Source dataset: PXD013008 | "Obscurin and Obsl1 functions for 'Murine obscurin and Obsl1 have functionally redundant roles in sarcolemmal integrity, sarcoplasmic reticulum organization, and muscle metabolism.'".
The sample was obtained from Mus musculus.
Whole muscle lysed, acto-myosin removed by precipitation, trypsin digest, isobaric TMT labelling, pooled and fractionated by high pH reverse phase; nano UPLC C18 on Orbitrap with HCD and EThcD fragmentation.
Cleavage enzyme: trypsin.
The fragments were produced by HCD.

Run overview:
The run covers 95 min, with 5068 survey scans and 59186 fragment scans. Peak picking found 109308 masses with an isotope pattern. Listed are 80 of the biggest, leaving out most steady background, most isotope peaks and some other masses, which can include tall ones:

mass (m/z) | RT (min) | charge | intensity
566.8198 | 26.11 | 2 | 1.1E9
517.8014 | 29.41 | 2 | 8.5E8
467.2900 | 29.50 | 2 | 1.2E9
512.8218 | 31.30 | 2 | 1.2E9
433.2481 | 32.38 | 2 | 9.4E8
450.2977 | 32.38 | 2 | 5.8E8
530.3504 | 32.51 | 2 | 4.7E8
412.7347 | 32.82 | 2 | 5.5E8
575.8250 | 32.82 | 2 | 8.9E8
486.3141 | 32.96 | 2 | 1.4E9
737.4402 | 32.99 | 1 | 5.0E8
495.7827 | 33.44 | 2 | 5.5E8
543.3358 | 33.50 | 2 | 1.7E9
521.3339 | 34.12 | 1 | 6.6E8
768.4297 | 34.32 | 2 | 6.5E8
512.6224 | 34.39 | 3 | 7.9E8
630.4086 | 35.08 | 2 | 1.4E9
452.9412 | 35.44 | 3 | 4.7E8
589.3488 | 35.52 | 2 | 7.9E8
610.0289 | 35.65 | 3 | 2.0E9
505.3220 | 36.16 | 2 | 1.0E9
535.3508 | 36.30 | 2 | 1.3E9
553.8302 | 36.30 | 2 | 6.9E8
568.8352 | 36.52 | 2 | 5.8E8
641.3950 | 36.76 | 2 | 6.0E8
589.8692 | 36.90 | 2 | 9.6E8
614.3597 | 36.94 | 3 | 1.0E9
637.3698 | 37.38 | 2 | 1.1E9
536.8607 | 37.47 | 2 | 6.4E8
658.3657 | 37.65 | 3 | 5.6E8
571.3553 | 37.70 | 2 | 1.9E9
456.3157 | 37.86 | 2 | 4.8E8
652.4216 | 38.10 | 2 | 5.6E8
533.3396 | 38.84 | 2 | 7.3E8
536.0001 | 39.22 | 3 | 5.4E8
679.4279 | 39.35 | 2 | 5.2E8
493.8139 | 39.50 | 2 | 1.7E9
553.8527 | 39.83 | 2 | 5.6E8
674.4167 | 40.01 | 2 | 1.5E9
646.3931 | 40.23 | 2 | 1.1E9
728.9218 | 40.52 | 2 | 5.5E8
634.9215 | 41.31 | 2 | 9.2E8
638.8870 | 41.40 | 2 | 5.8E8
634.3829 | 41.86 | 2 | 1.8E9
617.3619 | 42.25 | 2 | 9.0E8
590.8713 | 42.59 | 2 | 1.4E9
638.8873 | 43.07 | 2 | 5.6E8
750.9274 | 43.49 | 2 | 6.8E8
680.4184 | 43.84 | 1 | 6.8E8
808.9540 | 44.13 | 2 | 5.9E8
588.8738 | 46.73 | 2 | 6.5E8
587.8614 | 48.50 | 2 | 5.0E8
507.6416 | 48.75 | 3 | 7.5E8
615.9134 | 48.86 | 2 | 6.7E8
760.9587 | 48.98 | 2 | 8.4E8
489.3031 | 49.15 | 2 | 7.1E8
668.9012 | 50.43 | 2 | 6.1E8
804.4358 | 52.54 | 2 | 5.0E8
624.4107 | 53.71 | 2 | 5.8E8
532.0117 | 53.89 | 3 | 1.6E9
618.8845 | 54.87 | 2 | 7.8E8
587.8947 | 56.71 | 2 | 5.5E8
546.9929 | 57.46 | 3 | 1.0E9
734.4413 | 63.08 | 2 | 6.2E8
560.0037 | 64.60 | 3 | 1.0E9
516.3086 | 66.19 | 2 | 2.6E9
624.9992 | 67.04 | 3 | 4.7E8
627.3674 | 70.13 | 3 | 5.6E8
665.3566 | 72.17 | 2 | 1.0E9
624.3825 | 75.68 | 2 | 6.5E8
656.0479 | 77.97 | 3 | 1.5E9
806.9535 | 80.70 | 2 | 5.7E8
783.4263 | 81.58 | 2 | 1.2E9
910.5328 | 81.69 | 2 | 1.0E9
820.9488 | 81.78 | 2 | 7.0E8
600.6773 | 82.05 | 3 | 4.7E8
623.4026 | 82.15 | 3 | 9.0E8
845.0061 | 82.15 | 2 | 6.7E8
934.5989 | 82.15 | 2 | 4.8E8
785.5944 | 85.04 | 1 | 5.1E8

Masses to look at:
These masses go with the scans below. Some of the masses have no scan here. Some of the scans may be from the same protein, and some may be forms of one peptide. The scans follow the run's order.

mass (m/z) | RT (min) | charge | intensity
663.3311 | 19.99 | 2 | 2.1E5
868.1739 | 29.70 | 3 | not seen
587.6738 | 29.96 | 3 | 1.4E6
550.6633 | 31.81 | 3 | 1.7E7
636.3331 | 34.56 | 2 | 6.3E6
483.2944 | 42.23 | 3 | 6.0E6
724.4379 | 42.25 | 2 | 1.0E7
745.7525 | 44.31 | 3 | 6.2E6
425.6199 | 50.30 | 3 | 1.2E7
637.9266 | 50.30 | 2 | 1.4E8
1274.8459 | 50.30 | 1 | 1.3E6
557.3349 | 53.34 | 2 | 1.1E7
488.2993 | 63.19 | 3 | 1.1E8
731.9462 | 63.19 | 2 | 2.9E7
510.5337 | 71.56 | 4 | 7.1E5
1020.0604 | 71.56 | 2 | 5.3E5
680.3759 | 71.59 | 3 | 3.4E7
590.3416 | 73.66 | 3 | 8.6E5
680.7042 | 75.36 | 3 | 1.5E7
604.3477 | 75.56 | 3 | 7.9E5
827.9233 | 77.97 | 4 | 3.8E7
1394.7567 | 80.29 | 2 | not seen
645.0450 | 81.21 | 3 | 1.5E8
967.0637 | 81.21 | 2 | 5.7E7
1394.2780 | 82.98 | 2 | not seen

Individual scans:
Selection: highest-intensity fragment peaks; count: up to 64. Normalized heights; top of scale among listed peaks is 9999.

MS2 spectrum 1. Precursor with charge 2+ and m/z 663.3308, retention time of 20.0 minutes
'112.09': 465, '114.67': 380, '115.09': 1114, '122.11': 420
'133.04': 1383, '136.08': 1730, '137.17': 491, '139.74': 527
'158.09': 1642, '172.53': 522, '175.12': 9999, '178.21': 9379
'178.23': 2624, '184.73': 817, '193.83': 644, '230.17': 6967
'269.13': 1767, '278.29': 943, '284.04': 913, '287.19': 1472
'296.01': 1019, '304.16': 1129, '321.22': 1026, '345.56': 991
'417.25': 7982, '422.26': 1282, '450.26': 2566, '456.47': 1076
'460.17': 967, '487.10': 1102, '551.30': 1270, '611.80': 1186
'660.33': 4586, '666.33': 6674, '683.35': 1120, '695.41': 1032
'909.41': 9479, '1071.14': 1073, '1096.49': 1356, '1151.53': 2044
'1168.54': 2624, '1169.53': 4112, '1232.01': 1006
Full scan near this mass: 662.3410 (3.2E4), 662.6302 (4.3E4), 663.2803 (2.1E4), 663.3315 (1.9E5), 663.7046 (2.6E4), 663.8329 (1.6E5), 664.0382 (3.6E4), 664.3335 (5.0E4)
Candidate: [+229.1629]-GYTDQDLER (confidence 99%)
Peak identities:
- y1, 175.12
- b6, 909.41
- y3, 417.25
- tag ion, 230.17
- b4, 666.33
- y5, 660.33
- b2, 450.26
- b8, 1151.53
- immonium Y, 136.08
- y1-NH3, 158.09
- b1, 287.19
- a2, 422.26
- b3, 551.30
- y2, 304.16
- immonium R-NH3, 112.09

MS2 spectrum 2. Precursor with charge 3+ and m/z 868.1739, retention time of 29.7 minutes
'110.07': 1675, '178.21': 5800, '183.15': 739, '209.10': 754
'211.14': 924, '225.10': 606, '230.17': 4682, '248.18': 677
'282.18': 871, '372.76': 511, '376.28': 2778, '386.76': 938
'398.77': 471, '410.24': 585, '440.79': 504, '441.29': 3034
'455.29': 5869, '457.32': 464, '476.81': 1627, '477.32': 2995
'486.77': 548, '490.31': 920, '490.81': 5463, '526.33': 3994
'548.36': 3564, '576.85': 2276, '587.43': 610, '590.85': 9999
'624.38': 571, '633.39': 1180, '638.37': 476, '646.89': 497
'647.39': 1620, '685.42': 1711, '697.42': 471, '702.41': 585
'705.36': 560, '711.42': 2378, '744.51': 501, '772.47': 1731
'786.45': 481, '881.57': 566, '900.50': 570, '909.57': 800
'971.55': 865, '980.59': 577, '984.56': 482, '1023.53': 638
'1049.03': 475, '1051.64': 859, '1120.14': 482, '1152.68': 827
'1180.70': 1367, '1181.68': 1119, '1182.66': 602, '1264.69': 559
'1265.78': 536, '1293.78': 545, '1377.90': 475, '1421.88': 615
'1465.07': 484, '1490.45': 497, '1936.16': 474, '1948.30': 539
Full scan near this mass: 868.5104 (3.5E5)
Candidate: [+229.1629]-K[+229.1629]GQHAAEIQPLAQSHATK[+229.1629] (confidence 99%)
Peak identities:
- b7²⁺, 590.85
- b4²⁺, 455.29
- b5²⁺, 490.81
- tag ion, 230.17
- b6²⁺, 526.33
- y3, 548.36
- y2, 477.32
- y1, 376.28
- b9²⁺, 711.42
- y4, 685.42
- immonium H, 110.07
- b8²⁺, 647.39
- b7, 1180.70
- y9, 1181.68
- b3²⁺, 386.76
- int. PL, 211.14
- int. PLA, 282.18
- y7, 971.55
- b6, 1051.64
- b4, 909.57
- int. HA, 209.10
- int. PL-CO, 183.15
- b1, 587.43
- int. SH, 225.10
- int. QPLA, 410.24
- b9-H2O²⁺, 702.41
- b5, 980.59
- y6, 900.50
- a4, 881.57
- b8, 1293.78
- a8, 1265.78
- a3, 744.51

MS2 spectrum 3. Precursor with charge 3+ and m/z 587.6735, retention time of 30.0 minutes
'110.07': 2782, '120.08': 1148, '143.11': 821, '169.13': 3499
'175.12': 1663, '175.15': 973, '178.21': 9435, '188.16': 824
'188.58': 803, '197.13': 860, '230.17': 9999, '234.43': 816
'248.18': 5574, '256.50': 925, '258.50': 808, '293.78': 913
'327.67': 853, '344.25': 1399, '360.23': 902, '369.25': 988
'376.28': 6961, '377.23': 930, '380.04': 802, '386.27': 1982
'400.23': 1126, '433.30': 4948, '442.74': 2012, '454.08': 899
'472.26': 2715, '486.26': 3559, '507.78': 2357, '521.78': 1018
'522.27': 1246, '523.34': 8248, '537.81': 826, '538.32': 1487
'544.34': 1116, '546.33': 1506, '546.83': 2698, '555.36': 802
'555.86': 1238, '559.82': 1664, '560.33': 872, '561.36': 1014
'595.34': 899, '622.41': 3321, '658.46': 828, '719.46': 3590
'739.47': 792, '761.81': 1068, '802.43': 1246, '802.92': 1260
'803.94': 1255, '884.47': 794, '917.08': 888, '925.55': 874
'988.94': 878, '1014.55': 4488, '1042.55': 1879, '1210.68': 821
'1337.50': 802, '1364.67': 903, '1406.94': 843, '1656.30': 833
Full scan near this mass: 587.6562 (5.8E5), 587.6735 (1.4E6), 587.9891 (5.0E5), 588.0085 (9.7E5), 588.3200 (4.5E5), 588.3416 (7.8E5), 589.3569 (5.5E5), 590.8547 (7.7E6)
Candidate: [+229.1629]-RPESQGSAPVFK[+229.1629] (confidence 99%)
Peak identities:
- tag ion, 230.17
- y2, 523.34
- y1, 376.28
- a8, 1014.55
- y4, 719.46
- b7²⁺, 486.26
- y3, 622.41
- b6²⁺, 442.74
- b1, 386.27
- b8, 1042.55
- immonium F, 120.08
- b8²⁺, 521.78
- y4²⁺, 360.23
- b3-NH3, 595.34
- b6, 884.47

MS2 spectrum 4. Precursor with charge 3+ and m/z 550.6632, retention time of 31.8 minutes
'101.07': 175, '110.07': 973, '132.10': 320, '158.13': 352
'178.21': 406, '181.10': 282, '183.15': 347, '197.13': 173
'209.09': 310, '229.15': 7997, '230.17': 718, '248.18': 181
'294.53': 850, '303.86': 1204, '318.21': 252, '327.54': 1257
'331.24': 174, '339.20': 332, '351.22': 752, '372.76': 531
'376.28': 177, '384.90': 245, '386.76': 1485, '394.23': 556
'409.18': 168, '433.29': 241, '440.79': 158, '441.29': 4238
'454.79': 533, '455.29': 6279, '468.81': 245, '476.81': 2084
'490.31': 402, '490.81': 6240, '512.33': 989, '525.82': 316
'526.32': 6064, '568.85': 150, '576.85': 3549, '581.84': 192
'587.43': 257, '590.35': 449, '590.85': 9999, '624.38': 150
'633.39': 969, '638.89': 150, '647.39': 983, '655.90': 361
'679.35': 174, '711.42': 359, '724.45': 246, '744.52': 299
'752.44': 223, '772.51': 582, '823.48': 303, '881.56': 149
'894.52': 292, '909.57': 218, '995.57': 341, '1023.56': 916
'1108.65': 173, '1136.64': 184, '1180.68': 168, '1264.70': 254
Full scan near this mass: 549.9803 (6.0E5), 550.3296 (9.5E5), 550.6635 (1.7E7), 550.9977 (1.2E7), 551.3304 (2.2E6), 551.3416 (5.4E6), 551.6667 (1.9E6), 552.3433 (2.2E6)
Relative to scan 2, the neutral mass is about 952.53 Da lighter. Recurring here: scan 2's b4, b4²⁺, b5²⁺, b6²⁺, b7, b7²⁺, b8²⁺ and b9²⁺. Moved by the same mass: that scan's y9 to 229.15 (y2 here).
Candidate: [+229.1629]-K[+229.1629]GQHAAEIQPL (confidence 99%)
Peak identities:
- b7²⁺, 590.85
- y2, 229.15
- b4²⁺, 455.29
- b5²⁺, 490.81
- b6²⁺, 526.32
- b3²⁺, 386.76
- b8²⁺, 647.39
- immonium H, 110.07
- tag ion, 230.17
- b3, 772.51
- b9²⁺, 711.42
- y3-H2O, 339.20
- y1, 132.10
- a3, 744.52
- b1, 587.43
- b4, 909.57
- b7-H2O²⁺, 581.84
- immonium Q, 101.07
- b7, 1180.68
- int. HAAE, 409.18

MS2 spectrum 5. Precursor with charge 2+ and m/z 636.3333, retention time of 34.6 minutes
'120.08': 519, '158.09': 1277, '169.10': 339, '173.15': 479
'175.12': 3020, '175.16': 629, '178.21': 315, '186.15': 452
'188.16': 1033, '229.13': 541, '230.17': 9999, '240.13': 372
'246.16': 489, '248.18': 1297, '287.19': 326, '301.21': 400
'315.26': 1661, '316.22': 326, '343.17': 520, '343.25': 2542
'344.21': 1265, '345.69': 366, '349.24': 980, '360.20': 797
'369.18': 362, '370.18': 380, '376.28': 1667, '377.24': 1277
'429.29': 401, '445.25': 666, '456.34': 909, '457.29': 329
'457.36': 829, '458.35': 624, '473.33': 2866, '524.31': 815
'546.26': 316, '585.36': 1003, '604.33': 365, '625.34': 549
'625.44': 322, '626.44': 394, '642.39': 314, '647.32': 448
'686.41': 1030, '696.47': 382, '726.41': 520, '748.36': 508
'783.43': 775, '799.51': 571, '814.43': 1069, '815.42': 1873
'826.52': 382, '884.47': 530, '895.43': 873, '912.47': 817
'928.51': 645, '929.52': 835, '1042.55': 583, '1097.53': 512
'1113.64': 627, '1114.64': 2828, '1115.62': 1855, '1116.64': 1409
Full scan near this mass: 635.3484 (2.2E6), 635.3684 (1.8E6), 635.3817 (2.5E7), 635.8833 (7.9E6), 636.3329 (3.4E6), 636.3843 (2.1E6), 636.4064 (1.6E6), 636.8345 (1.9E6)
Candidate: [+229.1629]-FFTTGENAR (confidence 99%)
Peak identities:
- tag ion, 230.17
- y1, 175.12
- y1-NH3, 158.09
- b1, 377.24
- a1, 349.24
- y8, 895.43
- b6, 912.47
- b2, 524.31
- y3, 360.20
- b5, 783.43
- y2-NH3, 229.13
- a6, 884.47
- b4, 726.41
- y3-NH3, 343.17
- immonium F, 120.08
- b8, 1097.53
- y7, 748.36
- y2, 246.16
- y6, 647.32
- y5, 546.26

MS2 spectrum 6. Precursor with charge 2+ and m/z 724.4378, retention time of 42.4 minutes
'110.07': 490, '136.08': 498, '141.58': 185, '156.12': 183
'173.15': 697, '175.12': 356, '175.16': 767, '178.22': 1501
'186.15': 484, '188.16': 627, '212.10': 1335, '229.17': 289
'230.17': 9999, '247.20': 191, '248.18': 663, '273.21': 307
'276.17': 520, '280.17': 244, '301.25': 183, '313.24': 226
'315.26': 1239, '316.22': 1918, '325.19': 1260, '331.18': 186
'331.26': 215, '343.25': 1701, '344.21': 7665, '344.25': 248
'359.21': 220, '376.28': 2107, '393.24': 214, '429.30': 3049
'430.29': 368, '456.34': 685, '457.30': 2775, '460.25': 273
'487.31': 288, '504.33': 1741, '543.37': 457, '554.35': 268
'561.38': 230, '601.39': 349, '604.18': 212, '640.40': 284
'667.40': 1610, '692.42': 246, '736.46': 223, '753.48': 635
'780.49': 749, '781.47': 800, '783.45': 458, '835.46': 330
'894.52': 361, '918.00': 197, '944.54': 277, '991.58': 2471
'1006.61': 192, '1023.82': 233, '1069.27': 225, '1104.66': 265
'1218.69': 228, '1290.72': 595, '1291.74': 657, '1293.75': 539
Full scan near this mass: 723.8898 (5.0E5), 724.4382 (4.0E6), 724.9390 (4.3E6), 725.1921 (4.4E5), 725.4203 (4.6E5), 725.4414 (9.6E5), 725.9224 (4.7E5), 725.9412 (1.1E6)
Candidate: [+229.1629]-NLPNLYQK[+229.1629] (confidence 99%)
Peak identities:
- tag ion, 230.17
- b1, 344.21
- a2, 429.30
- b2, 457.30
- y6, 991.58
- y1, 376.28
- a1, 316.22
- y2, 504.33
- y3, 667.40
- int. PN, 212.10
- int. LPN, 325.19
- b5, 781.47
- a5, 753.48
- immonium Y, 136.08
- y5, 894.52
- y2-NH3, 487.31
- b6, 944.54
- b3, 554.35
- y7, 1104.66

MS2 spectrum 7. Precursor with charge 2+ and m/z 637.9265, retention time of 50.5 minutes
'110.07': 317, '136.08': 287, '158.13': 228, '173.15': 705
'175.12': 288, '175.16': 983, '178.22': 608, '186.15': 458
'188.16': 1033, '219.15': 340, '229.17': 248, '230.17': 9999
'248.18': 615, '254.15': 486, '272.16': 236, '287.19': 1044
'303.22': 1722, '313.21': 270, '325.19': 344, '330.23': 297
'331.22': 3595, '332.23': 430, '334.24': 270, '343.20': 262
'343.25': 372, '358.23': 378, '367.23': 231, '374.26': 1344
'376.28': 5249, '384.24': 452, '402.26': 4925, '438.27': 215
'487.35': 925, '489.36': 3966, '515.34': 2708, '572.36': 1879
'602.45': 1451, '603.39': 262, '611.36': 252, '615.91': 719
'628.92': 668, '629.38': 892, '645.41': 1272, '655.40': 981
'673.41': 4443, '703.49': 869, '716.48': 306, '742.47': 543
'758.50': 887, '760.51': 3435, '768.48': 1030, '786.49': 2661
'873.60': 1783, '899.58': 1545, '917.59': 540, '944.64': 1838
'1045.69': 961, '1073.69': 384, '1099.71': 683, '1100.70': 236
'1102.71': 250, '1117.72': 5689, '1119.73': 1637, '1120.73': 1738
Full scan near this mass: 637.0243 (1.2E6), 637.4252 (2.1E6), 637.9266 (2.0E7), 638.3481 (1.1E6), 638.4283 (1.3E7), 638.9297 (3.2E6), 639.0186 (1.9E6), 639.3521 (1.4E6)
Candidate: [+229.1629]-TALGTILK[+229.1629] (confidence 99%)
Peak identities:
- tag ion, 230.17
- y1, 376.28
- b2, 402.26
- b5, 673.41
- y2, 489.36
- b1, 331.22
- y5, 760.51
- b3, 515.34
- b6, 786.49
- b4, 572.36
- y7, 944.64
- y6, 873.60
- a1, 303.22
- b7, 899.58
- y3, 602.45
- a2, 374.26
- a5, 645.41
- b6-H2O, 768.48
- b5-H2O, 655.40
- a3, 487.35
- a6, 758.50
- y4, 703.49
- p-H2O²⁺, 628.92
- int. LGT-H2O, 254.15
- b2-H2O, 384.24
- int. ALGT, 343.20
- int. LGT, 272.16

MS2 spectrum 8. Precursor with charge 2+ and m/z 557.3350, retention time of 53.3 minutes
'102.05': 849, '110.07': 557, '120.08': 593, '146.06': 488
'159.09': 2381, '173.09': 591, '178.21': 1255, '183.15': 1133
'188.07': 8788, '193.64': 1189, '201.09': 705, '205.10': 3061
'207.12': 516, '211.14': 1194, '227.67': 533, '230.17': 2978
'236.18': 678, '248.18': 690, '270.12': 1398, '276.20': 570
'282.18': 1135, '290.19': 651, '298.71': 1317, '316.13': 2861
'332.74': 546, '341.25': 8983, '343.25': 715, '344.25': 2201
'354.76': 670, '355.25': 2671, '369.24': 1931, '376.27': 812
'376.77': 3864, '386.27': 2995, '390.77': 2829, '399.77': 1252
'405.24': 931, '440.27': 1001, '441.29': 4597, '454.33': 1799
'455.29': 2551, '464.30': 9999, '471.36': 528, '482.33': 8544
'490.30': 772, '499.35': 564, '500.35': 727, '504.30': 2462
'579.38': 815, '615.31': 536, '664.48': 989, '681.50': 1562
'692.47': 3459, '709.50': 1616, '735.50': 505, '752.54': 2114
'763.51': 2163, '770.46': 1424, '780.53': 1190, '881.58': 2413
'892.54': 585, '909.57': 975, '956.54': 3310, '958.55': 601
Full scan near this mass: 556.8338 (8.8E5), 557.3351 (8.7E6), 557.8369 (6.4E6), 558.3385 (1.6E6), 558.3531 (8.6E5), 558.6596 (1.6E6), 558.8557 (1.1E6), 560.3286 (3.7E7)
Candidate: [+229.1629]-RIPLAEW (confidence 95%)
Peak identities:
- b2-NH3, 482.33
- b4-NH3, 692.47
- y1, 205.10
- b1, 386.27
- tag ion, 230.17
- y2-H2O, 316.13
- b5²⁺, 390.77
- b4²⁺, 355.25
- b6²⁺, 455.29
- a6, 881.58
- immonium W, 159.09
- b5-NH3, 763.51
- b4, 709.50
- a4, 681.50
- b5, 780.53
- int. PLA, 282.18
- b6, 909.57
- immonium E, 102.05
- b3-NH3, 579.38
- b6-NH3, 892.54
- b2, 499.35
- y5, 615.31
- a2, 471.36

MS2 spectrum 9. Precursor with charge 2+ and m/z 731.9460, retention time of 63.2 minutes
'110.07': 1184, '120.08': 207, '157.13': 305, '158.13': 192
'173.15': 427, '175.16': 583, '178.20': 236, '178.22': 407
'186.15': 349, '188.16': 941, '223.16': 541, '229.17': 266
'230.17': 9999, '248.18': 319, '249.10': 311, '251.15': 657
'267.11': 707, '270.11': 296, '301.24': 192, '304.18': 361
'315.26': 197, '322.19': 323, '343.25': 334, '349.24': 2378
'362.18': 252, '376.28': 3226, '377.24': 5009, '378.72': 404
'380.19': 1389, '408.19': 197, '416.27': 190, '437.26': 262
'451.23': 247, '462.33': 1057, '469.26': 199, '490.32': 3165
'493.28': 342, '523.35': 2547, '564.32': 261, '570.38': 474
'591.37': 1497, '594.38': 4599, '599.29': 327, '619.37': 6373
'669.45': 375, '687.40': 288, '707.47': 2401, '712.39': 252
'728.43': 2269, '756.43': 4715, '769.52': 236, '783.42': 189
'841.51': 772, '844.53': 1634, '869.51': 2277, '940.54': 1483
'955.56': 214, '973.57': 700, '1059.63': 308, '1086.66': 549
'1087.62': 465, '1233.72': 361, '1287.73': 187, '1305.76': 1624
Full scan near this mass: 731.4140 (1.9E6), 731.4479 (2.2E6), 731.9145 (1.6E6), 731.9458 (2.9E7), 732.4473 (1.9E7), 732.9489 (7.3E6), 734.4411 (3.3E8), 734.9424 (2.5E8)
Candidate: [+229.1629]-FLEHLAFK[+229.1629] (confidence 99%)
Peak identities:
- tag ion, 230.17
- b3, 619.37
- b1, 377.24
- b4, 756.43
- y3, 594.38
- y1, 376.28
- b2, 490.32
- y2, 523.35
- y4, 707.47
- a1, 349.24
- b5, 869.51
- a4, 728.43
- y5, 844.53
- a3, 591.37
- b6, 940.54
- int. LEH, 380.19
- immonium H, 110.07
- a2, 462.33
- a5, 841.51
- int. EH, 267.11
- y6, 973.57
- int. HL, 251.15
- y7, 1086.66
- int. HL-CO, 223.16
- b7, 1087.62
- b4²⁺, 378.72
- int. LEHL, 493.28
- int. HLA, 322.19
- int. EH-H2O, 249.10
- int. LEH-H2O, 362.18
- int. EHLA, 451.23
- y6-H2O, 955.56
- immonium F, 120.08
- int. HLAF, 469.26

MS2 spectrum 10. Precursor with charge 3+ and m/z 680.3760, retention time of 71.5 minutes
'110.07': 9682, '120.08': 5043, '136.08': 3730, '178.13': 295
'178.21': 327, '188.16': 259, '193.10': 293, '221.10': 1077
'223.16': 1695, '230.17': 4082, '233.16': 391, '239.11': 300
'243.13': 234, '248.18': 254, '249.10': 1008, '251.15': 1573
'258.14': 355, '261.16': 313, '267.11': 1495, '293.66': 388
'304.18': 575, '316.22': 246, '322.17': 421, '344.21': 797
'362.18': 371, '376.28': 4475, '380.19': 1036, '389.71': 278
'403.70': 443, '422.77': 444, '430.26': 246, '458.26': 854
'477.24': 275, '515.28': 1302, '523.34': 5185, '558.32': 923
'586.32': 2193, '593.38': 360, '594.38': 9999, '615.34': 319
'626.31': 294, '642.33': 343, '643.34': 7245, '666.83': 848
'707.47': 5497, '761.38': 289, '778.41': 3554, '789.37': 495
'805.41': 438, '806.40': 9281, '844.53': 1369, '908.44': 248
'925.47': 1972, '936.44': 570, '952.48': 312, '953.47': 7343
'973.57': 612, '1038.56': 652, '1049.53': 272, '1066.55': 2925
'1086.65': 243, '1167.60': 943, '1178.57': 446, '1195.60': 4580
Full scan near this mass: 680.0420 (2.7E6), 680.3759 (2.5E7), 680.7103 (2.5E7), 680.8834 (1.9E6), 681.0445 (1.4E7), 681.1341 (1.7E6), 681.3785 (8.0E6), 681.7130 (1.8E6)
Compared with scan 9, the neutral mass is about 576.23 Da heavier. Shared peaks include scan 9's y1, y2, y3, y4, y5, y6 and y7. Moved by the same mass, divided by the ion's charge: scan 9's b1 to 953.47 (b7 here), b2 to 1066.55 (b8 here), b3 to 1195.60 (b9 here), b4²⁺ to 666.83 (b10²⁺ here).
Candidate: [+229.1629]-NNGAGYFLEHLAFK[+229.1629] (confidence 99%)
Peak identities:
- y3, 594.38
- immonium H, 110.07
- b6, 806.40
- b7, 953.47
- b5, 643.34
- y4, 707.47
- y2, 523.34
- immonium F, 120.08
- b9, 1195.60
- y1, 376.28
- tag ion, 230.17
- immonium Y, 136.08
- a6, 778.41
- b8, 1066.55
- b4, 586.32
- a7, 925.47
- int. HL-CO, 223.16
- int. HL, 251.15
- int. EH, 267.11
- y5, 844.53
- b3, 515.28
- int. LEH, 380.19
- int. EH-H2O, 249.10
- a9, 1167.60
- a4, 558.32
- b2, 458.26
- b10²⁺, 666.83
- b1, 344.21
- a8, 1038.56
- y6, 973.57
- b7-NH3, 936.44
- b6-NH3, 789.37
- b9-NH3, 1178.57
- y5²⁺, 422.77
- int. FL-CO, 233.16
- int. LEH-H2O, 362.18
- a5, 615.34
- int. FL, 261.16
- int. EH-CO, 239.11
- b5-NH3, 626.31
- b8-NH3, 1049.53
- a2, 430.26
- a1, 316.22
- y7, 1086.65
- int. LE, 243.13

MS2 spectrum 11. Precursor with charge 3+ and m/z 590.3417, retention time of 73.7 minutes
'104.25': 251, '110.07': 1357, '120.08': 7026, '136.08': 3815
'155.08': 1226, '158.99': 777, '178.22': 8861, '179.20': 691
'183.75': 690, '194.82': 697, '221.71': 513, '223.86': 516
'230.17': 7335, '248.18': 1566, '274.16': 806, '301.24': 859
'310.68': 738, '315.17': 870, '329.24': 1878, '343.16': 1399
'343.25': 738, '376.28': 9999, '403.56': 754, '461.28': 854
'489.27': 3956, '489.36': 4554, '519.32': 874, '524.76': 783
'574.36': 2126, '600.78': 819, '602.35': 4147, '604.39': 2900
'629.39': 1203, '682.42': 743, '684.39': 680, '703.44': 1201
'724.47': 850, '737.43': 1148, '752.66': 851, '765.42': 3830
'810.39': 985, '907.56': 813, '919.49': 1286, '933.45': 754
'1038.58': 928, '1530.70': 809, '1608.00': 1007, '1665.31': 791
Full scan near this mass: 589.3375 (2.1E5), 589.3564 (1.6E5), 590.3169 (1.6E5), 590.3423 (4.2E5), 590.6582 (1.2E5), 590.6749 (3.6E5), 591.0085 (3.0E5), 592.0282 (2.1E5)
Candidate: [+229.1629]-VC[+57.0215]LYPGFVDLK[+229.1629] (confidence 99%)
Peak identities:
- y1, 376.28
- tag ion, 230.17
- immonium F, 120.08
- y2, 489.36
- b3, 602.35
- b2, 489.27
- b4, 765.42
- immonium Y, 136.08
- y3, 604.39
- a3, 574.36
- b1, 329.24
- b6, 919.49
- int. PG, 155.08
- a4, 737.43
- a1, 301.24
- a2, 461.28
- y6, 907.56

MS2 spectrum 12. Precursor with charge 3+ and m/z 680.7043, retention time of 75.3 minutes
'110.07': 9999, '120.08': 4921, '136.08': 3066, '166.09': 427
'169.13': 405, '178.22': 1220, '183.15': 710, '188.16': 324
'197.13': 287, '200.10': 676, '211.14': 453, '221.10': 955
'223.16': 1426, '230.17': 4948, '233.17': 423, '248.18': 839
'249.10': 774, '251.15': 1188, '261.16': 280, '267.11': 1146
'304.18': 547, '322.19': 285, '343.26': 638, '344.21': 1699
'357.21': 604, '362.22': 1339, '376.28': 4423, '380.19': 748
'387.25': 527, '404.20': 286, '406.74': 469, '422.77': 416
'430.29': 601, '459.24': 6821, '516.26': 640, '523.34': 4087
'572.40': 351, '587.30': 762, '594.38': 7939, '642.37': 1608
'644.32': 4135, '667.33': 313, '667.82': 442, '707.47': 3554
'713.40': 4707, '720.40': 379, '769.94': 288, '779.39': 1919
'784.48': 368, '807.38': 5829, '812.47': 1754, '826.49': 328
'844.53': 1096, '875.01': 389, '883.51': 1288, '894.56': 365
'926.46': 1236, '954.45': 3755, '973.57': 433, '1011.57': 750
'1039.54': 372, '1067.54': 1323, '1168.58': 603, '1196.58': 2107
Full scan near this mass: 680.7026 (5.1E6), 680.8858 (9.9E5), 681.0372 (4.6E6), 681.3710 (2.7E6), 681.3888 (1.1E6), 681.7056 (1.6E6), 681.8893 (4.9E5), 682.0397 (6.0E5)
Compared with scan 10, the neutral mass is about 0.98 Da heavier. The peaks in common include scan 10's b1, y1, y2, y3, y4, y5, y5²⁺ and y6. Shifted by that mass: scan 10's b2 to 459.24, b3 to 516.26, b4 to 587.30, b5 to 644.32, b6 to 807.38.
Candidate: [+229.1629]-NN[+0.9840]GAGYFLEHLAFK[+229.1629] (confidence 99%)
Peak identities:
- immonium H, 110.07
- y3, 594.38
- b2, 459.24
- b6, 807.38
- tag ion, 230.17
- immonium F, 120.08
- y1, 376.28
- b5, 644.32
- y2, 523.34
- b7, 954.45
- y4, 707.47
- immonium Y, 136.08
- b9, 1196.58
- a6, 779.39
- b1, 344.21
- int. HL-CO, 223.16
- b8, 1067.54
- a7, 926.46
- int. HL, 251.15
- int. EH, 267.11
- y5, 844.53
- int. EH-H2O, 249.10
- b4, 587.30
- int. LEH, 380.19
- b3, 516.26
- a9, 1168.58
- b10²⁺ M+1, 667.82
- y6, 973.57
- int. FL-CO, 233.17
- y5²⁺, 422.77
- a8, 1039.54
- b10²⁺, 667.33
- int. HLA, 322.19
- int. FL, 261.16

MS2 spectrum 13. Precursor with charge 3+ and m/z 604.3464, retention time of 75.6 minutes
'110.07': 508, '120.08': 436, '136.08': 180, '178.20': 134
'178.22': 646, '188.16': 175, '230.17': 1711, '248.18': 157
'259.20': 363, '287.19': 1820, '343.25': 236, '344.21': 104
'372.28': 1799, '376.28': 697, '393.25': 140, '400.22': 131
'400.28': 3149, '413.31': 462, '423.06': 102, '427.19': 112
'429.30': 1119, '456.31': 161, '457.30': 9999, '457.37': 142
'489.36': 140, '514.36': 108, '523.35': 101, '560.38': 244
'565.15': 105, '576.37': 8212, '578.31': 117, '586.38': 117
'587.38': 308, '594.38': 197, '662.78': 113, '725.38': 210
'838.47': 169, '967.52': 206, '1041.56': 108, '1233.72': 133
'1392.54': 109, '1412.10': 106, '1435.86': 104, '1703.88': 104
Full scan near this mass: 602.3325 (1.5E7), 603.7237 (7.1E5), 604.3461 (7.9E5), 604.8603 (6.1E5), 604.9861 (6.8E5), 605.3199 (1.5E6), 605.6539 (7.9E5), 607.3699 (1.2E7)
Compared with scan 10, the neutral mass is about 228.09 Da lighter. Shared peaks include that scan's y1, y2 and y3. Moved by the same mass: that scan's b3 to 287.19 (b1 here), b6 to 578.31 (b4 here), b7 to 725.38 (b5 here), b8 to 838.47 (b6 here), b9 to 967.52 (b7 here).
Candidate: [+229.1629]-GAGYFLEHLAFK[+229.1629] (confidence 90%)
Peak identities:
- y3-H2O, 576.37
- b1, 287.19
- tag ion, 230.17
- y1, 376.28
- immonium H, 110.07
- immonium F, 120.08
- a1, 259.20
- b5, 725.38
- b7, 967.52
- y3, 594.38
- immonium Y, 136.08
- b6, 838.47
- y8, 1233.72
- b4, 578.31
- y2, 523.35

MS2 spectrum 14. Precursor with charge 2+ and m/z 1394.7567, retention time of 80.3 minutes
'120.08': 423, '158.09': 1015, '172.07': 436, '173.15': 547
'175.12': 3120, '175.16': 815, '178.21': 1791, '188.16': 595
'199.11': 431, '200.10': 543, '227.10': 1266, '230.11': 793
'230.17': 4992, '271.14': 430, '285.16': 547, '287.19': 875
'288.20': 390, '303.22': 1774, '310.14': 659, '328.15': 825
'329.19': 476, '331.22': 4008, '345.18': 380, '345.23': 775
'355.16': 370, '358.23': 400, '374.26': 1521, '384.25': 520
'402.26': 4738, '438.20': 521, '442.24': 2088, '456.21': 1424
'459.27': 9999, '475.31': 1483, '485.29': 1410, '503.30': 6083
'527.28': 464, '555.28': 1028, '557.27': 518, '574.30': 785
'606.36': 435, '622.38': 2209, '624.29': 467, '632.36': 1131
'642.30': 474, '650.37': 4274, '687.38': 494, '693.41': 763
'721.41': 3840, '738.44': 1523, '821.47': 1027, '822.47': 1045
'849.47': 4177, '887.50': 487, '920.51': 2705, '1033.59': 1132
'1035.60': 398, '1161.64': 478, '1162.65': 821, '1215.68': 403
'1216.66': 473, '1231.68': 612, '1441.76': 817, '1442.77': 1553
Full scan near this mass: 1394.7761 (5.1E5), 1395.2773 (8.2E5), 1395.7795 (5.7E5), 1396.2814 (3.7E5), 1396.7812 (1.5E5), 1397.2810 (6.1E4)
Candidate: [+229.1629]-TATFAQALQSVPETQVSILDNGLR (confidence 99%)
Peak identities:
- y4, 459.27
- b3, 503.30
- tag ion, 230.17
- b2, 402.26
- b4, 650.37
- b6, 849.47
- b1, 331.22
- b5, 721.41
- y1, 175.12
- b7, 920.51
- a4, 622.38
- y4-NH3, 442.24
- a1, 303.22
- a2, 374.26
- a3, 475.31
- int. PETQ, 456.21
- b3-H2O, 485.29
- int. PE, 227.10
- b8, 1033.59
- b4-H2O, 632.36
- a6 M+1, 822.47
- int. PETQV, 555.28
- a6, 821.47
- y1-NH3, 158.09
- int. PET, 328.15
- y13, 1441.76
- int. TQ, 230.11
- y5, 574.30
- y3, 345.23
- a5, 693.41
- int. PET-H2O, 310.14
- int. NGL, 285.16
- int. AQ, 200.10
- b2-H2O, 384.25
- y5-NH3, 557.27
- y6, 687.38
- y8, 887.50
- b9, 1161.64
- int. NG, 172.07
- int. PE-CO, 199.11
- int. AQA, 271.14
- immonium F, 120.08
- y11, 1215.68
- y2, 288.20

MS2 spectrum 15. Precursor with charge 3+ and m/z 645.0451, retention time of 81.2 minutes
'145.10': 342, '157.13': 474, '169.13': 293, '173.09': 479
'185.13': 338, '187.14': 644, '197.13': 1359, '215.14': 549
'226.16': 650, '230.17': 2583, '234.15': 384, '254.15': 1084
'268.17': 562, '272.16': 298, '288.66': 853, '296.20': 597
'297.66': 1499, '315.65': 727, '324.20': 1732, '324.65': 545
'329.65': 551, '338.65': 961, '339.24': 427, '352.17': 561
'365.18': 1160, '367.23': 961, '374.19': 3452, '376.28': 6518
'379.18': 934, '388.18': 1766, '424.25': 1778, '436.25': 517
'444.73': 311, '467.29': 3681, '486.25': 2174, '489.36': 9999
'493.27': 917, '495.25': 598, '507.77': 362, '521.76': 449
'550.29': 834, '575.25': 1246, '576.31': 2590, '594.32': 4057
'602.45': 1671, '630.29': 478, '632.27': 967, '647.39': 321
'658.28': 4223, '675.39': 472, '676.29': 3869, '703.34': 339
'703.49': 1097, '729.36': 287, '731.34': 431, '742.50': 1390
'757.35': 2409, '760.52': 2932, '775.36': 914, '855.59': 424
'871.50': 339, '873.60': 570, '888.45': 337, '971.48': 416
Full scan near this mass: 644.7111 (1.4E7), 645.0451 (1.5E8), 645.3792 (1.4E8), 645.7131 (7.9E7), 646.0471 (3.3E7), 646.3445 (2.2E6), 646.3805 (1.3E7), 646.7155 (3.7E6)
Relative to scan 7, the neutral mass is about 658.28 Da heavier. Shared peaks include that scan's y1, y2, y3, y4, y5 and y6.
Candidate: [+229.1629]-HGC[+47.9847]TVLTALGTILK[+229.1629] (confidence 90%)
Peak identities:
- y2, 489.36
- y1, 376.28
- b4-H2O, 658.28
- b4, 676.29
- y5, 760.52
- tag ion, 230.17
- b5-H2O, 757.35
- b7-H2O²⁺, 486.25
- b2, 424.25
- b5²⁺, 388.18
- y3, 602.45
- y5-H2O, 742.50
- int. LT-H2O, 197.13
- b3, 575.25
- y4, 703.49
- int. LGT-H2O, 254.15
- b4²⁺, 338.65
- b1, 367.23
- b5-H2O²⁺, 379.18
- b5, 775.36
- int. LT-CO, 187.14
- b7²⁺, 495.25
- y6, 873.60
- b4-H2O²⁺, 329.65
- int. LT, 215.14
- int. TA, 173.09
- int. AL-CO, 157.13
- b8-H2O²⁺, 521.76
- y6-H2O, 855.59
- b7-H2O, 971.48
- int. TA-CO, 145.10
- int. AL, 185.13
- b6, 888.45
- b6²⁺, 444.73
- int. LGT, 272.16

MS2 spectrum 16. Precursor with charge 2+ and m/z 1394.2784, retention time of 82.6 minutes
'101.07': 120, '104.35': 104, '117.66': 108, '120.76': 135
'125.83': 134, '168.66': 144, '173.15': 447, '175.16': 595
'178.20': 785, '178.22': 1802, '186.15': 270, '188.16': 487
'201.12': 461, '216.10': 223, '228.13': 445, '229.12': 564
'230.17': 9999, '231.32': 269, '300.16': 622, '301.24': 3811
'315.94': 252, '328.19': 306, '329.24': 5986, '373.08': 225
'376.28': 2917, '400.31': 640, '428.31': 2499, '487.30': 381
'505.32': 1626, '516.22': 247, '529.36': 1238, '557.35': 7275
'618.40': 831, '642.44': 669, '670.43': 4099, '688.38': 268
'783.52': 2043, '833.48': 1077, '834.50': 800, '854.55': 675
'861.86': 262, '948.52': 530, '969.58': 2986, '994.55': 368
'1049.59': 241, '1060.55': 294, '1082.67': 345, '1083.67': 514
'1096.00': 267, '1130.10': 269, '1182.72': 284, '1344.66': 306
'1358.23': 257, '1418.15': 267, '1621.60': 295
Candidate: [+229.1629]-VVELLADIVQNSSLEDSQIEK[+229.1629] (confidence 99%)
Peak identities:
- tag ion, 230.17
- b3, 557.35
- b1, 329.24
- b4, 670.43
- a1, 301.24
- b7, 969.58
- y1, 376.28
- b2, 428.31
- b5, 783.52
- y2, 505.32
- a3, 529.36
- y5, 833.48
- y3, 618.40
- b6, 854.55
- a4, 642.44
- a2, 400.31
- int. LAD, 300.16
- int. VE, 229.12
- y6, 948.52
- int. SL, 201.12
- int. VQ, 228.13
- y2-H2O, 487.30
- b8, 1082.67
- int. DIV, 328.19
- y7-NH3, 1060.55
- int. SQ, 216.10
- immonium Q, 101.07

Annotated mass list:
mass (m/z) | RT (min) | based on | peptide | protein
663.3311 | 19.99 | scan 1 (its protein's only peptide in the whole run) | [+229.1629]-GYTDQDLER | Abcd2 (rests on one peptide)
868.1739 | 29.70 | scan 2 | [+229.1629]-K[+229.1629]GQHAAEIQPLAQSHATK[+229.1629] | Mb
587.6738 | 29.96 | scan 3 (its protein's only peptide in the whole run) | [+229.1629]-RPESQGSAPVFK[+229.1629] | Mylk (rests on one peptide)
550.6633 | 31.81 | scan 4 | [+229.1629]-K[+229.1629]GQHAAEIQPL | Mb
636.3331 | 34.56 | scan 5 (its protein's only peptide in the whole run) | [+229.1629]-FFTTGENAR | Cacng6 (rests on one peptide)
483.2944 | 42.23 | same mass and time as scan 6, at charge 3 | [+229.1629]-NLPNLYQK[+229.1629] | Stip1
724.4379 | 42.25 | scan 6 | [+229.1629]-NLPNLYQK[+229.1629] | Stip1
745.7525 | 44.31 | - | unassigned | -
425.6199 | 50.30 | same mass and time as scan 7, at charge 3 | [+229.1629]-TALGTILK[+229.1629] | Mb
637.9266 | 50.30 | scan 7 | [+229.1629]-TALGTILK[+229.1629] | Mb
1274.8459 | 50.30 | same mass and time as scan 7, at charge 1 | [+229.1629]-TALGTILK[+229.1629] | Mb
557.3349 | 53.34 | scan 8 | [+229.1629]-RIPLAEW | Uqcrc1
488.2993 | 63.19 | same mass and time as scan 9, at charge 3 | [+229.1629]-FLEHLAFK[+229.1629] | Uqcrc1
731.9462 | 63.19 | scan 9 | [+229.1629]-FLEHLAFK[+229.1629] | Uqcrc1
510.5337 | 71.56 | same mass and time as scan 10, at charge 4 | [+229.1629]-NNGAGYFLEHLAFK[+229.1629] | Uqcrc1
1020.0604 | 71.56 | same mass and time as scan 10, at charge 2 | [+229.1629]-NNGAGYFLEHLAFK[+229.1629] | Uqcrc1
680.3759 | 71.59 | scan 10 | [+229.1629]-NNGAGYFLEHLAFK[+229.1629] | Uqcrc1
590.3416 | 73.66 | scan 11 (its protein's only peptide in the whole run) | [+229.1629]-VC[+57.0215]LYPGFVDLK[+229.1629] | Alkbh3 (rests on one peptide)
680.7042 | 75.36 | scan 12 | [+229.1629]-NN[+0.9840]GAGYFLEHLAFK[+229.1629] | Uqcrc1
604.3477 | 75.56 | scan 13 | [+229.1629]-GAGYFLEHLAFK[+229.1629] | Uqcrc1
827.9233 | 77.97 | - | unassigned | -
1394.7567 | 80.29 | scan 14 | [+229.1629]-TATFAQALQSVPETQVSILDNGLR | Uqcrc1
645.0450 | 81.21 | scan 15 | [+229.1629]-HGC[+47.9847]TVLTALGTILK[+229.1629] | Mb
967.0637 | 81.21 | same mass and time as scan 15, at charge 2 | [+229.1629]-HGC[+47.9847]TVLTALGTILK[+229.1629] | Mb
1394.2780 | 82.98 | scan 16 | [+229.1629]-VVELLADIVQNSSLEDSQIEK[+229.1629] | Uqcrc1

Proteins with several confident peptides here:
- Scans 2, 4, 7 and 15: 4 peptides of Myoglobin (Mb, P04247). These scans cover residues 65-78 and 80-97 of its 154 residues.
- Scans 8, 9, 10, 12, 13, 14 and 16: 6 peptides of Cytochrome b-c1 complex subunit 1, mitochondrial (Uqcrc1, Q9CZ13). These scans cover residues 35-58, 86-99, 143-163 and 423-429 of its 480 residues.